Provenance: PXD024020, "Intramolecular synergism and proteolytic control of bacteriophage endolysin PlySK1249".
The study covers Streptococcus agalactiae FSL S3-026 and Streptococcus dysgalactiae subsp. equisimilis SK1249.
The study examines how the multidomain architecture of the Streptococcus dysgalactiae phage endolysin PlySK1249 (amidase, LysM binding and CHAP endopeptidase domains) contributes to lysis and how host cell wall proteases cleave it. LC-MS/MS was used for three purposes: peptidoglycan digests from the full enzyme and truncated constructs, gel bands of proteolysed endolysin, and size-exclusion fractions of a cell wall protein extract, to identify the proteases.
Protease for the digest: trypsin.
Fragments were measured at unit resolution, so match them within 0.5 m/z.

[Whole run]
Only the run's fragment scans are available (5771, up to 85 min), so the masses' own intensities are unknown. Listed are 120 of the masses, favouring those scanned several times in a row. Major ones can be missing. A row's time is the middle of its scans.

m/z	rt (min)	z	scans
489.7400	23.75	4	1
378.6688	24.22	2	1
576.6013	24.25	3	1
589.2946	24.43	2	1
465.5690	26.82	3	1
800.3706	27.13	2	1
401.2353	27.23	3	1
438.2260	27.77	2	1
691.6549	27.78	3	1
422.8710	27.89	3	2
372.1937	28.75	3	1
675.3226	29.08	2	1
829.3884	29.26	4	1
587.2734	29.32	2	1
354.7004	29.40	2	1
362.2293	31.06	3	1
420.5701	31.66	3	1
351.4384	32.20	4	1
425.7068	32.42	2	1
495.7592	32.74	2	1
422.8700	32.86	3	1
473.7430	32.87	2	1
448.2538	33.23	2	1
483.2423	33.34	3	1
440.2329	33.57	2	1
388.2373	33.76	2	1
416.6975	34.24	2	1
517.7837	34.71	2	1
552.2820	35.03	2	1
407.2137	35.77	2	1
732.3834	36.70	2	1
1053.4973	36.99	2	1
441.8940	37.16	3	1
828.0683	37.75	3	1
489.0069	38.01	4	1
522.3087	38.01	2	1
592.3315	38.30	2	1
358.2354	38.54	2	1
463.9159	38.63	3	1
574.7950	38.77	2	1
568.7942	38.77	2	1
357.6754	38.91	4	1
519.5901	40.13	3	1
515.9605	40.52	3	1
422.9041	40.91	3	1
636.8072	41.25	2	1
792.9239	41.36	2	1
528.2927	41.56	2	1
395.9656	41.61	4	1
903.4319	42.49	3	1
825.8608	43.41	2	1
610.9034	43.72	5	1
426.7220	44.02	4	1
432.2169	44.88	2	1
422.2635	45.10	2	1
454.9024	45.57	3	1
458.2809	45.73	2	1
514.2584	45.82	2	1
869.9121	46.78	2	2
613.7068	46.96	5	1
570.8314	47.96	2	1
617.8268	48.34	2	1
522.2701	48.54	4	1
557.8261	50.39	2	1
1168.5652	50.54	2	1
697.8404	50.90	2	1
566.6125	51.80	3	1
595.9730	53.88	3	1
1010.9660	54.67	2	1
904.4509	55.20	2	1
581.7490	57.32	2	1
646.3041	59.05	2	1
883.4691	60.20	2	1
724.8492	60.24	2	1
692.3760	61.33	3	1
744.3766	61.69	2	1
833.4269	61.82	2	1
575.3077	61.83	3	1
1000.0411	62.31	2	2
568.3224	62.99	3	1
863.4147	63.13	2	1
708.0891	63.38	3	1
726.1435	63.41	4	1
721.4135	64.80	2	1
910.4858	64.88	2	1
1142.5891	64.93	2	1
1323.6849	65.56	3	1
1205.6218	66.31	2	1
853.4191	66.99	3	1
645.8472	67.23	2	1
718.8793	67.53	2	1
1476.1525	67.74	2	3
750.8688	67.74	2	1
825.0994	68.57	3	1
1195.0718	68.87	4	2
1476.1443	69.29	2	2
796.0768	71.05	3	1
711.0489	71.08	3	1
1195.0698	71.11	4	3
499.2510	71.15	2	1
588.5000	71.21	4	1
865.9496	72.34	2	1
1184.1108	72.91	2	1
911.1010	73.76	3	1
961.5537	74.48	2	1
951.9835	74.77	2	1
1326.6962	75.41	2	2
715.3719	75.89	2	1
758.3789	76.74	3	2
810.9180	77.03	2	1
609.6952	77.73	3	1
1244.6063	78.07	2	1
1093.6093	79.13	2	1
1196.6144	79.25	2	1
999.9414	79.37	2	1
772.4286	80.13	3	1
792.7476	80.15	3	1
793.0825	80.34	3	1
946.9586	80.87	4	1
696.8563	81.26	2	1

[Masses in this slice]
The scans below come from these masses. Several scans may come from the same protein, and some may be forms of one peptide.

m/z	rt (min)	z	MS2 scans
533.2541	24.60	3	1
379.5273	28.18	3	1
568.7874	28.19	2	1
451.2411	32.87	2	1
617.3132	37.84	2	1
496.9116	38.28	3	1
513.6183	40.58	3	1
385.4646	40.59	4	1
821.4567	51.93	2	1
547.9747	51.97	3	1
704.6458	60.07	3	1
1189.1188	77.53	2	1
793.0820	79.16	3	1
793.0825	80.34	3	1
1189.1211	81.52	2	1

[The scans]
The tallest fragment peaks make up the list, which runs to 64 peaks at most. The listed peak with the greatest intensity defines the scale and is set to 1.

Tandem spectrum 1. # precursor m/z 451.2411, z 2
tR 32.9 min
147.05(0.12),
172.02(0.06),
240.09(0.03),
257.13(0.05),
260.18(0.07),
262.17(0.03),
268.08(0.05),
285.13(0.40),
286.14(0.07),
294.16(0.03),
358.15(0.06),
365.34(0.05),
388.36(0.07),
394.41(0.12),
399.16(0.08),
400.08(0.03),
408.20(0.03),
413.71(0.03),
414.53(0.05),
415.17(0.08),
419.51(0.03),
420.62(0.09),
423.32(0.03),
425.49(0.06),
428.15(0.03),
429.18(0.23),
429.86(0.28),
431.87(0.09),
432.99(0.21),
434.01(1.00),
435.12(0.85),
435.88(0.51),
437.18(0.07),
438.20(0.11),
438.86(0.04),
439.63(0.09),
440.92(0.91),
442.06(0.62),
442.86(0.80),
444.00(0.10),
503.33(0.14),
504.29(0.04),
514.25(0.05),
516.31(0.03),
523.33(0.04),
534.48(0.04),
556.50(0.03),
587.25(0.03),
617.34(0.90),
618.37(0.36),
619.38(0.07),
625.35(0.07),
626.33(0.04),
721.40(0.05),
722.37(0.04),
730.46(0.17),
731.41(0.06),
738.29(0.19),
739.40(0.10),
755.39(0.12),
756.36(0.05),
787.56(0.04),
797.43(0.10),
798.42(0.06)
Assigned peaks:
y1+ 147.05
y2+ 260.18
y3+ 388.36
y4+ 503.33
y5+ 617.34
y6+ 730.46
y7++ 394.41
b2+ 172.02
b3+ 285.13
b4+ 399.16
b5+ 514.25
b7+ 755.39
b3-NH3+ 268.08
b6-NH3+ 625.35
b7-NH3+ 738.29
a3+ 257.13
b4+ isotope 400.08
y4+ isotope 504.29
y5+ isotope 618.37
b6-NH3+ isotope 626.33
y6+ isotope 731.41
b7-NH3+ isotope 739.40
b7+ isotope 756.36
Proposed peptides:
* NGLNDQIK [firm, 99%]

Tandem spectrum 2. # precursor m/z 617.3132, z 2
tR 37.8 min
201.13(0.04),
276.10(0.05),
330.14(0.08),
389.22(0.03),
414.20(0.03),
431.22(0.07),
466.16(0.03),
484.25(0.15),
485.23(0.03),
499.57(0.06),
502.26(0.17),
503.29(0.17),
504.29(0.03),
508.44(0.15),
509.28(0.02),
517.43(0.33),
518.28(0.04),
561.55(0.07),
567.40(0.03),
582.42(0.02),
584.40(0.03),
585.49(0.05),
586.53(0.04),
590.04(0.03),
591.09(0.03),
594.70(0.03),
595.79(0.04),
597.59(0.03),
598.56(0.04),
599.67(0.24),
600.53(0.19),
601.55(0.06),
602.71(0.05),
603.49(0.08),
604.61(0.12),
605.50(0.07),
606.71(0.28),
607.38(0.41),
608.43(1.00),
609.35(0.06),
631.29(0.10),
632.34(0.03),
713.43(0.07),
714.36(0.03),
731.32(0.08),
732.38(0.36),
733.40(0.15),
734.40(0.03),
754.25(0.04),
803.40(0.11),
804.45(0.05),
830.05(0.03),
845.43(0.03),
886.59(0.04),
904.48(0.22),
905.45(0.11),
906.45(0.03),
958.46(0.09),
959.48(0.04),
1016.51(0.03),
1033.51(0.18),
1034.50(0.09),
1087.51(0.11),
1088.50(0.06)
Assigned peaks:
y2+ 276.10
y3+ 389.22
y4+ 503.29
y5+ 631.29
y6+ 732.38
y7+ 803.40
y8+ 904.48
y9+ 1033.51
y9++ 517.43
b2+ 201.13
b3+ 330.14
b4+ 431.22
b5+ 502.26
b7+ 731.32
b8+ 845.43
b9+ 958.46
b10+ 1087.51
y9-NH3+ 1016.51
y9-H2O++ 508.44
b5-H2O+ 484.25
b7-H2O+ 713.43
prec-H2O++ 608.43
y4+ isotope 504.29
y5+ isotope 632.34
y6+ isotope 733.40
y7+ isotope 804.45
y8+ isotope 905.45
b9+ isotope 959.48
y9+ isotope 1034.50
b10+ isotope 1088.50
Proposed peptides:
* SIETATQNIEK [good, 90%]

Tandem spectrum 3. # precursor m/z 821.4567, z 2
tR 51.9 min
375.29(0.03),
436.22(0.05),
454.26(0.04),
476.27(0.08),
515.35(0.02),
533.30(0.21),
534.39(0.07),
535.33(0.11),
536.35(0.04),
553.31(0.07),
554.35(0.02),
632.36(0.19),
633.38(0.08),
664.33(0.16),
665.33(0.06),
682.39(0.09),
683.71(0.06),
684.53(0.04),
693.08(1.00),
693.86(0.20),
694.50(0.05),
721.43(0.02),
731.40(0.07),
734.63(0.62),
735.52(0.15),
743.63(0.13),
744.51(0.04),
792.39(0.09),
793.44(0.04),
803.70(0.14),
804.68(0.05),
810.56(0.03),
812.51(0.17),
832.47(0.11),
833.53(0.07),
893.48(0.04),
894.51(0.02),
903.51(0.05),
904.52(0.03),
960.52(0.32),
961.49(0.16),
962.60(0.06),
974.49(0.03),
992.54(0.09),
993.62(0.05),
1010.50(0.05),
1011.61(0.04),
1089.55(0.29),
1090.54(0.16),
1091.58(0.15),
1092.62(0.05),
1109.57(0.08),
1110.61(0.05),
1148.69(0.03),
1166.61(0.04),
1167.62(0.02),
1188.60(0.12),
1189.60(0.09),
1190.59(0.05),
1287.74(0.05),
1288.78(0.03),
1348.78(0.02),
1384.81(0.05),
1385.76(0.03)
Assigned peaks:
y3+ 375.29
y4+ 476.27
y5+ 533.30
y6+ 632.36
y7+ 731.40
y8+ 832.47
y9+ 903.51
y10+ 960.52
y11+ 1089.55
y12+ 1188.60
y13+ 1287.74
y14+ 1384.81
y14++ 693.08
y15++ 743.63
b5+ 454.26
b6+ 553.31
b7+ 682.39
b9+ 810.56
b11+ 1010.50
b12+ 1109.57
b13+ 1166.61
y5-H2O+ 515.35
y15-H2O++ 734.63
b5-H2O+ 436.22
b6-H2O+ 535.33
b7-H2O+ 664.33
b8-H2O+ 721.43
b9-H2O+ 792.39
b10-H2O+ 893.48
b11-H2O+ 992.54
b13-H2O+ 1148.69
b15-H2O+ 1348.78
prec-H2O++ 812.51
y5+ isotope 534.39
b6-H2O+ isotope 536.35
b6+ isotope 554.35
y6+ isotope 633.38
b9-H2O+ isotope 793.44
y8+ isotope 833.53
b10-H2O+ isotope 894.51
y9+ isotope 904.52
y10+ isotope 961.49
b11-H2O+ isotope 993.62
b11+ isotope 1011.61
y11+ isotope 1090.54
b12+ isotope 1110.61
b13+ isotope 1167.62
y12+ isotope 1189.60
y13+ isotope 1288.78
y14+ isotope 1385.76
Proposed peptides:
* VGTPVVEGATVVGTVEK [firm, 99%]

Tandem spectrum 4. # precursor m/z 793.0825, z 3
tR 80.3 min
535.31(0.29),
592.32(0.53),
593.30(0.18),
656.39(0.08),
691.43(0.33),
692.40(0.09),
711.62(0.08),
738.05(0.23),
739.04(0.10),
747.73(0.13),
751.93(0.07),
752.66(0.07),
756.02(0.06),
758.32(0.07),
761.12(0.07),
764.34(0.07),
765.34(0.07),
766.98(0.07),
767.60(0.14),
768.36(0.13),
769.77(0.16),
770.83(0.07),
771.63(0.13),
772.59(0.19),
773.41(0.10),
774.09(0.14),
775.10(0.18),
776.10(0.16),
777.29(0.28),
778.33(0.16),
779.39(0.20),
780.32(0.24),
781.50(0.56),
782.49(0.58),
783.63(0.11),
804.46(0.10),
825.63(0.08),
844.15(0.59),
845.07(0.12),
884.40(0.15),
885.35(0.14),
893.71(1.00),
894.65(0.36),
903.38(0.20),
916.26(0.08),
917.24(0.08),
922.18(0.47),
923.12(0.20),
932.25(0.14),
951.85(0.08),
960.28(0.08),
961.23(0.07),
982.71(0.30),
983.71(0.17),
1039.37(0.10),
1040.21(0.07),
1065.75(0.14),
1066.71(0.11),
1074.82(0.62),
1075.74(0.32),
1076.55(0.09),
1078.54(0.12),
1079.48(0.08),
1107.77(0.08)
Assigned peaks:
y5+ 535.31
y6+ 592.32
y7+ 691.43
y8+ 804.46
y9+ 903.38
y14++ 747.73
y21++ 1074.82
b7+ 656.39
b9+ 884.40
b14++ 738.05
b16++ 844.15
b17++ 893.71
b18++ 922.18
b21++ 1065.75
y6+ isotope 593.30
y7+ isotope 692.40
Proposed peptides:
* LDVEAGAEVTFNEVVLVGGETTK [good, 90%]

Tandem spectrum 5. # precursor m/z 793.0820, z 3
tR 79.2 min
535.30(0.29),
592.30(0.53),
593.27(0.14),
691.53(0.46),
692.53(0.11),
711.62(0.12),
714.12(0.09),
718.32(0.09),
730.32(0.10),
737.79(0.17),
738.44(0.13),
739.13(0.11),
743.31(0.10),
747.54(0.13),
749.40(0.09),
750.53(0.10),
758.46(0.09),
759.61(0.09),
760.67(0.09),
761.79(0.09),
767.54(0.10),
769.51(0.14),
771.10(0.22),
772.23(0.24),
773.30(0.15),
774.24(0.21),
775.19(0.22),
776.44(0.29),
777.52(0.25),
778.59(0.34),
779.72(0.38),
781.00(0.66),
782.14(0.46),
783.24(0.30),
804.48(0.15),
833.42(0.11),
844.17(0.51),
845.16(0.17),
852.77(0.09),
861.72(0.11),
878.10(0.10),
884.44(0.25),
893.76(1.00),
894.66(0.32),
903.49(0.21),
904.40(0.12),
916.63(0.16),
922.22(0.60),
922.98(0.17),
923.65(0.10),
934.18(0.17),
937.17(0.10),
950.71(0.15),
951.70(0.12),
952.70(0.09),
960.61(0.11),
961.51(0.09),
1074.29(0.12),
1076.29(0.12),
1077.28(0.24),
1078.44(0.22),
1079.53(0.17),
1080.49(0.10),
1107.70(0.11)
The same precursor as scan 4. Recurring here: scan 4's b17++, b18++, y5+, y6+, y7+, y8+, y9+ and y14++.
Assigned peaks:
y5+ 535.30
y6+ 592.30
y7+ 691.53
y8+ 804.48
y9+ 903.49
y14++ 747.54
y16++ 861.72
b9+ 884.44
b16++ 844.17
b17++ 893.76
b18++ 922.22
b19++ 950.71
b15-H2O++ 778.59
y6+ isotope 593.27
y7+ isotope 692.53
y9+ isotope 904.40
Proposed peptides:
* LDVEAGAEVTFNEVVLVGGETTK [good, 90%]

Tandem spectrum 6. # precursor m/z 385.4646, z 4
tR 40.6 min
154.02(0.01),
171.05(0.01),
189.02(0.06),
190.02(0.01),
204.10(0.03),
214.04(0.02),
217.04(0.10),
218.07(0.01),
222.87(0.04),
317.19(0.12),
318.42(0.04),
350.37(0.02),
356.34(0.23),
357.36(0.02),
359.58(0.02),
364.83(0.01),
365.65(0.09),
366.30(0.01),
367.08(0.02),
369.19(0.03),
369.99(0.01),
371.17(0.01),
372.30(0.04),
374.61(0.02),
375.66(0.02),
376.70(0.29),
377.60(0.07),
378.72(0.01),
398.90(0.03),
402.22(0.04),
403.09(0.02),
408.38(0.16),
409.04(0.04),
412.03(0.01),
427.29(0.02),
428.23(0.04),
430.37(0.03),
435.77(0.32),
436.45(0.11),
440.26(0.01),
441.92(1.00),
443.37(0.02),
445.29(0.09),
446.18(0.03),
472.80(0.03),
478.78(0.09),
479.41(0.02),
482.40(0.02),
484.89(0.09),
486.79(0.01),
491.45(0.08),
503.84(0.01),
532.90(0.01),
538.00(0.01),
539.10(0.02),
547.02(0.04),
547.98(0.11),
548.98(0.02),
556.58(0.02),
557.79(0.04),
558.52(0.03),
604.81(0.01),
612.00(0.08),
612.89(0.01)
Assigned peaks:
y2+ 204.10
y3+ 317.19
y4+ 445.29
y10++ 557.79
y12+++ 441.92
y13+++ 484.89
b2+ 217.04
b9++ 491.45
b10++ 547.98
b10+++ 365.65
b11++ 612.00
b11+++ 408.38
y4-NH3+ 428.23
y12-H2O+++ 435.77
a2+ 189.02
y4+ isotope 446.18
Proposed peptides:
* SEAHSMKPIIQIGK [firm, 99%]

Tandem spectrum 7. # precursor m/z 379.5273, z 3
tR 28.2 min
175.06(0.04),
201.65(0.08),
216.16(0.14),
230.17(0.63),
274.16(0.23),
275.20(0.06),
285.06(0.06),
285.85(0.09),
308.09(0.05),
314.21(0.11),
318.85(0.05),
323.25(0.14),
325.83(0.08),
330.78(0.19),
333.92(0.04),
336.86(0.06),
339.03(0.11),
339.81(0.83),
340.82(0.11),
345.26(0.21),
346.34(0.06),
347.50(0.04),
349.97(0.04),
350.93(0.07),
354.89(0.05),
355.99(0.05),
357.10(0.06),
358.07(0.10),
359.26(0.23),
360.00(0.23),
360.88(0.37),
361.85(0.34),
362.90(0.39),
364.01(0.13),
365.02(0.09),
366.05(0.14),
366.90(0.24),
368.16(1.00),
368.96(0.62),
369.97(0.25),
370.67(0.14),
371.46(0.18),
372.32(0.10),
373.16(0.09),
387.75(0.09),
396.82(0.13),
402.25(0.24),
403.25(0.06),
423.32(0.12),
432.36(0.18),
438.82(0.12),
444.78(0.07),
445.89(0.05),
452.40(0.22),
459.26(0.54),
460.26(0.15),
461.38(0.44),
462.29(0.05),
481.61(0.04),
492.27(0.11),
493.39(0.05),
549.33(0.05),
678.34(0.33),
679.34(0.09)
Assigned peaks:
y1+ 175.06
y2+ 274.16
y3+ 345.26
y4+ 402.25
y4++ 201.65
y5+ 459.26
y5++ 230.17
y7++ 323.25
y9++ 461.38
b2+ 216.16
b4+ 492.27
b5+ 549.33
b6+ 678.34
b6++ 339.81
b7++ 368.16
b8++ 396.82
b9++ 432.36
b6-H2O++ 330.78
b9-H2O++ 423.32
y8++ or b8-H2O++ 387.75
y4+ isotope 403.25
y5+ isotope 460.26
b6+ isotope 679.34
Proposed peptides:
* SKFEGEGGAVR [firm, 99%]

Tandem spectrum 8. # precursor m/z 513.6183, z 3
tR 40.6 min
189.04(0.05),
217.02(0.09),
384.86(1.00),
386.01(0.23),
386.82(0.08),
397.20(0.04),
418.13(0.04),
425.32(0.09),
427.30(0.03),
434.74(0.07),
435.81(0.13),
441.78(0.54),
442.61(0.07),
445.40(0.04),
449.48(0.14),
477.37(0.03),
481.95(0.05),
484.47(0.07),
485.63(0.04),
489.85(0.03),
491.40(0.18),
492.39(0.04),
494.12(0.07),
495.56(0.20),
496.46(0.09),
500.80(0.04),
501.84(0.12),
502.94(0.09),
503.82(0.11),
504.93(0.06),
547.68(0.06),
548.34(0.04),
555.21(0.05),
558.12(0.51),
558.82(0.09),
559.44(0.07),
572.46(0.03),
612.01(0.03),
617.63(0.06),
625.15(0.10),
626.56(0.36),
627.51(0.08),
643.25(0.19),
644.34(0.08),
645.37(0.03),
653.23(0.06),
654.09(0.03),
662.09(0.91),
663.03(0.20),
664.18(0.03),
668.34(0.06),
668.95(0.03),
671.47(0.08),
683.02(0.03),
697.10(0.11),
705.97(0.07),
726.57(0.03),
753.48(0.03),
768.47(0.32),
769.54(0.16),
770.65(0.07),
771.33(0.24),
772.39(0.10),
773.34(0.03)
The same neutral mass as scan 6, in a different charge state and at about the same time. Shared peaks include that scan's b2+, b9++, y4+ and y12+++.
Assigned peaks:
y4+ 445.40
y6+ 671.47
y7+ 768.47
y7++ 384.86
y11++ 626.56
y12++ 662.09
y12+++ 441.78
y13++ 726.57
b2+ 217.02
b4+ 425.32
b6+ 643.25
b7+ 771.33
b8++ 434.74
b9++ 491.40
b13++ 697.10
b6-H2O+ 625.15
a2+ 189.04
y10++ or y5+ 558.12
b6+ isotope 644.34
y7+ isotope 769.54
b7+ isotope 772.39
Proposed peptides:
* SEAHSMKPIIQIGK [firm, 99%]

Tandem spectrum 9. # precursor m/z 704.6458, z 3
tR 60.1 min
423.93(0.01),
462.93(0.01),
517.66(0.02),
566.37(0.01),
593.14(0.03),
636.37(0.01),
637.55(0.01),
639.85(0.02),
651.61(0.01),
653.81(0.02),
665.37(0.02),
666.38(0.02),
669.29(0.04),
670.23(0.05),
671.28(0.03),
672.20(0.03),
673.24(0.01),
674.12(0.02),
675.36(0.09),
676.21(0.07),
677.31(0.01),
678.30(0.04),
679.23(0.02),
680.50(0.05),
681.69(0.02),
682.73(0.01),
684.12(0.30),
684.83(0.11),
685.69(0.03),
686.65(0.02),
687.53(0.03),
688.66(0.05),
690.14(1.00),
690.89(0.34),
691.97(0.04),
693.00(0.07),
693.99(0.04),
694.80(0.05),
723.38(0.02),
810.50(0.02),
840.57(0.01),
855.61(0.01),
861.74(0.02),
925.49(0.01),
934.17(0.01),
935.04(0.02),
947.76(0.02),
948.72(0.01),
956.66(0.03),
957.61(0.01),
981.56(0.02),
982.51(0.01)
Assigned peaks: none
Proposed peptides: unassigned

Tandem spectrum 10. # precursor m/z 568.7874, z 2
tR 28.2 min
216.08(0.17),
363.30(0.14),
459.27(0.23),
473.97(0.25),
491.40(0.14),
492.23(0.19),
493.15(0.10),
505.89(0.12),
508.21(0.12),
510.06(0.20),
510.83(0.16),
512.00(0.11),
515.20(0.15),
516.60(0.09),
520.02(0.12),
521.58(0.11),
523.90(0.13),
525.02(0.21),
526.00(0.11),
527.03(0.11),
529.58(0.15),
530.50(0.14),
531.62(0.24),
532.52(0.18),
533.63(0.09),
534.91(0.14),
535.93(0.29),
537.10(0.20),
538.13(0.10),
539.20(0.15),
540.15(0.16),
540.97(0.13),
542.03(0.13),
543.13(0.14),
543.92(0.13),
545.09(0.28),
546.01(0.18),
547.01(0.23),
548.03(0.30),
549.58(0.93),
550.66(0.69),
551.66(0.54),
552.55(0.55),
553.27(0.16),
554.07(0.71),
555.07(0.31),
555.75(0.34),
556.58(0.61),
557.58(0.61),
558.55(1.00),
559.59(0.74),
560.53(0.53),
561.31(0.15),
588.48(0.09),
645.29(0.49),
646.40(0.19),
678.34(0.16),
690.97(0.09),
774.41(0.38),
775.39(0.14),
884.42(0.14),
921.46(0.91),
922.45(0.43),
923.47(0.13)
Same neutral mass as scan 7, in a different charge state and at about the same time. Shared peaks include scan 7's b2+, b4+, b6+ and y5+.
Assigned peaks:
y5+ 459.27
y7+ 645.29
y8+ 774.41
y9+ 921.46
b2+ 216.08
b3+ 363.30
b4+ 492.23
b6+ 678.34
y7+ isotope 646.40
y8+ isotope 775.39
y9+ isotope 922.45
Proposed peptides:
* SKFEGEGGAVR [firm, 99%]

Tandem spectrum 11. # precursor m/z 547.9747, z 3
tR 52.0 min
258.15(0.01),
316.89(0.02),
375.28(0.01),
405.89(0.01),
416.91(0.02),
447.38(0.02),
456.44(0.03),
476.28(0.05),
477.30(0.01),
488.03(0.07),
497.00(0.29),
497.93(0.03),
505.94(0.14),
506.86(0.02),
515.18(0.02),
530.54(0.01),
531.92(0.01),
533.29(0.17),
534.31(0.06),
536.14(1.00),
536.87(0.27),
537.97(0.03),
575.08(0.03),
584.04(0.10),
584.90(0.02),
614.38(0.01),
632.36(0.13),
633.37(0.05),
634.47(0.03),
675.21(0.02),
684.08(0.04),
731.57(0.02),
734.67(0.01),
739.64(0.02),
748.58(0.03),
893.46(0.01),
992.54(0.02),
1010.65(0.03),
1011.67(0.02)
Same neutral mass as scan 3, in a different charge state and at about the same time. Recurring here: scan 3's b11+, y4+, y5+ and y6+.
Assigned peaks:
y4+ 476.28
y5+ 533.29
y6+ 632.36
b10++ 456.44
b11+ 1010.65
b11++ 505.94
b13++ 584.04
b16++ 748.58
y11-H2O++ 536.14
b11-H2O++ 497.00
b13-H2O++ 575.08
y4+ isotope 477.30
y5+ isotope 534.31
y6+ isotope 633.37
b11+ isotope 1011.67
Proposed peptides:
* VGTPVVEGATVVGTVEK [firm, 99%]

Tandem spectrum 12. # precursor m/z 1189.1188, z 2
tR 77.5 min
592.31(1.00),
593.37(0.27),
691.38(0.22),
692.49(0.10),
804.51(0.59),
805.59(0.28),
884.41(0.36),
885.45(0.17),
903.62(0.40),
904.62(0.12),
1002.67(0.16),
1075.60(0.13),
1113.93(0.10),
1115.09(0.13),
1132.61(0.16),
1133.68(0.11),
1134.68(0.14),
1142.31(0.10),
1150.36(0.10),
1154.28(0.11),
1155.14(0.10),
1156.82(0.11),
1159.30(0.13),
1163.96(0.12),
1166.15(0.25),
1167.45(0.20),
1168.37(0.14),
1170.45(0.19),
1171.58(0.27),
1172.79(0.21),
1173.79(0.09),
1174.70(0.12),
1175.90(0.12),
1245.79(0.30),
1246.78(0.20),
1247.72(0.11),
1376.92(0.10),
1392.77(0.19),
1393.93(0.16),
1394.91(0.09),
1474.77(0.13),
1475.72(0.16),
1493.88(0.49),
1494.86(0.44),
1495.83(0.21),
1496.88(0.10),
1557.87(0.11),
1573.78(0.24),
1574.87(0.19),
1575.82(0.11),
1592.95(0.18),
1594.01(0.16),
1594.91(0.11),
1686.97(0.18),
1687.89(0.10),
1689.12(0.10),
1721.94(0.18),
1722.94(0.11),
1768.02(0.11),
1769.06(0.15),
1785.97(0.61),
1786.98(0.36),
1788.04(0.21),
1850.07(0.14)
The same neutral mass as scan 5, at another charge, but 2 min earlier. Shared peaks include scan 5's b9+, y6+, y7+, y8+ and y9+.
Assigned peaks:
y6+ 592.31
y7+ 691.38
y8+ 804.51
y9+ 903.62
y10+ 1002.67
y12+ 1245.79
y13+ 1392.77
y14+ 1493.88
y15+ 1592.95
y16+ 1721.94
y18+ 1850.07
b9+ 884.41
b11+ 1132.61
b14+ 1474.77
b15+ 1573.78
b16+ 1686.97
b17+ 1785.97
b17-H2O+ 1768.02
y6+ isotope 593.37
y7+ isotope 692.49
y8+ isotope 805.59
b9+ isotope 885.45
y9+ isotope 904.62
b11+ isotope 1133.68
y12+ isotope 1246.78
y13+ isotope 1393.93
y14+ isotope 1494.86
y15+ isotope 1594.01
b16+ isotope 1687.89
y16+ isotope 1722.94
b17+ isotope 1786.98
Proposed peptides:
* LDVEAGAEVTFNEVVLVGGETTK [firm, 99%]

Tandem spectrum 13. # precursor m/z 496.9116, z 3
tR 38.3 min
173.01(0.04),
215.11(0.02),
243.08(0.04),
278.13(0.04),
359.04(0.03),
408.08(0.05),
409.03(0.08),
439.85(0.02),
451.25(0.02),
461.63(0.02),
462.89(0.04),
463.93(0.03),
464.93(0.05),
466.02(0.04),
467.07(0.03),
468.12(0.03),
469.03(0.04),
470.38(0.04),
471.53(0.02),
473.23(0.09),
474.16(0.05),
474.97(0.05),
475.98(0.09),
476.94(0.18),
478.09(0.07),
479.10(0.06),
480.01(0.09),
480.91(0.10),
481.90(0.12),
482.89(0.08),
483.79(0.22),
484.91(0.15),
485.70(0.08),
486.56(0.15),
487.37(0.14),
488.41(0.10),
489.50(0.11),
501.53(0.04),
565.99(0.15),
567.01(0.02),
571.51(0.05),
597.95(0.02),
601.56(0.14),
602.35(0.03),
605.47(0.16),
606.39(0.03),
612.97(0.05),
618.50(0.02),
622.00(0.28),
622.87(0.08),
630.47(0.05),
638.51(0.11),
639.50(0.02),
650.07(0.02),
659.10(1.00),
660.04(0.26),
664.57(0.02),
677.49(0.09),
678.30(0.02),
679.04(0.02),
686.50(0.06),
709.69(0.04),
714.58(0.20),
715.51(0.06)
Assigned peaks: none
Proposed peptides: unidentified

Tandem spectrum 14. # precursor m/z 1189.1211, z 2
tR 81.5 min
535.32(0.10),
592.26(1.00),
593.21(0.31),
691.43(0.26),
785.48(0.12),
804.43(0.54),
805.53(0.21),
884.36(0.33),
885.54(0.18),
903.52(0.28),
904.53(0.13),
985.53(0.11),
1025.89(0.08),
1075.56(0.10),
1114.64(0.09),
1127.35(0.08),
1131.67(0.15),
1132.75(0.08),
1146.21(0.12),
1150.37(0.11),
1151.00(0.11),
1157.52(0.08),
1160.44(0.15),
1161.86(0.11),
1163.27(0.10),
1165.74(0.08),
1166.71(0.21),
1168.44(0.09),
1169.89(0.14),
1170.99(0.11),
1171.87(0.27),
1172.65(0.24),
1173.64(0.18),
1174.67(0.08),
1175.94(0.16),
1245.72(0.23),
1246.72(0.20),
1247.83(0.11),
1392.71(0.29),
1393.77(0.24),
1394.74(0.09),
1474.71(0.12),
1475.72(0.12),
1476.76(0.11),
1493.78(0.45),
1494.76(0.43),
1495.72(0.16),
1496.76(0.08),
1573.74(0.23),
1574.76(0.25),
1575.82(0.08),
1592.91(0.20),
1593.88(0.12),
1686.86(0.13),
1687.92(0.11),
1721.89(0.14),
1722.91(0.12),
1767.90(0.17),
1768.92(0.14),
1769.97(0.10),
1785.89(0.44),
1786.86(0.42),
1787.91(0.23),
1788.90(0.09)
The same neutral mass as scan 4, at another charge. Recurring here: that scan's b9+, y5+, y6+, y7+, y8+ and y9+.
Assigned peaks:
y5+ 535.32
y6+ 592.26
y7+ 691.43
y8+ 804.43
y9+ 903.52
y11+ 1131.67
y12+ 1245.72
y13+ 1392.71
y14+ 1493.78
y15+ 1592.91
y16+ 1721.89
b8+ 785.48
b9+ 884.36
b14+ 1474.71
b15+ 1573.74
b16+ 1686.86
b17+ 1785.89
b17-H2O+ 1767.90
b10+ or y10-NH3+ 985.53
y6+ isotope 593.21
y8+ isotope 805.53
y9+ isotope 904.53
y12+ isotope 1246.72
y13+ isotope 1393.77
y14+ isotope 1494.76
y15+ isotope 1593.88
b16+ isotope 1687.92
y16+ isotope 1722.91
b17+ isotope 1786.86
Proposed peptides:
* LDVEAGAEVTFNEVVLVGGETTK [good, 90%]

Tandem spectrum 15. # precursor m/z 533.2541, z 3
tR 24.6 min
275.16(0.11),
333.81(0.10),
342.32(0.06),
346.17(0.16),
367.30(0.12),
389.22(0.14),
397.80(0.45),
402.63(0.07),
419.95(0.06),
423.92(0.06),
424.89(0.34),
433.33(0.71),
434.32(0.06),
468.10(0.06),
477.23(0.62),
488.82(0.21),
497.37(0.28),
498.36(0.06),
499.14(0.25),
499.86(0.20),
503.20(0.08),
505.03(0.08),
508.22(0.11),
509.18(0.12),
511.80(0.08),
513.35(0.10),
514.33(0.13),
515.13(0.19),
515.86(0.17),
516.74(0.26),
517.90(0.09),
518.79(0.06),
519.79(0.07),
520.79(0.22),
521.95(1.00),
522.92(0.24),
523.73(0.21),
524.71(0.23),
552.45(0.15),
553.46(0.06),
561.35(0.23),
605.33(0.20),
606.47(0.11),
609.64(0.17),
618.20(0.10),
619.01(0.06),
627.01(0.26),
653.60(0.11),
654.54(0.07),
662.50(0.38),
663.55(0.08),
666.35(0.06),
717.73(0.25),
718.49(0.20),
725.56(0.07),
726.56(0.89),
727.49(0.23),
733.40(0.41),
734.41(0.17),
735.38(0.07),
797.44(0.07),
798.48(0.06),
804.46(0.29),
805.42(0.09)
Assigned peaks: none
Proposed peptides: no peptide assigned

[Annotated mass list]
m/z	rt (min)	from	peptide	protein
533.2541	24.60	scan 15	unknown	-
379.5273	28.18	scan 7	SKFEGEGGAVR	eno
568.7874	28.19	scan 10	SKFEGEGGAVR	eno
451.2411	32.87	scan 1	NGLNDQIK	RNA-binding protein (A0A837KYK9)
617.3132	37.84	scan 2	SIETATQNIEK	Uncharacterized protein (A0AB38VKR9)
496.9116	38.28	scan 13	unknown	-
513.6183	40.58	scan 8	SEAHSMKPIIQIGK	RNA-binding protein (A0A837KYK9)
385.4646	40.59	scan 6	SEAHSMKPIIQIGK	RNA-binding protein (A0A837KYK9)
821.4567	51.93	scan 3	VGTPVVEGATVVGTVEK	rplU
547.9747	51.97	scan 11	VGTPVVEGATVVGTVEK	rplU
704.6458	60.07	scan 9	unknown	-
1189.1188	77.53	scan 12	LDVEAGAEVTFNEVVLVGGETTK	rplU
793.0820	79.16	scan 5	LDVEAGAEVTFNEVVLVGGETTK	rplU
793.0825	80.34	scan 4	LDVEAGAEVTFNEVVLVGGETTK	rplU
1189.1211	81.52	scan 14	LDVEAGAEVTFNEVVLVGGETTK	rplU

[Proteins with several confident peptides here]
- Scans 1, 6 and 8: 2 peptides of RNA-binding protein (WA04_06740, A0A837KYK9). These scans cover residues 12-33 of its 105 residues.
- Scans 3, 4, 5, 11, 12 and 14: 2 peptides of Large ribosomal subunit protein bL21 (rplU, Q8E4G1). These scans cover residues 27-66 of its 104 residues.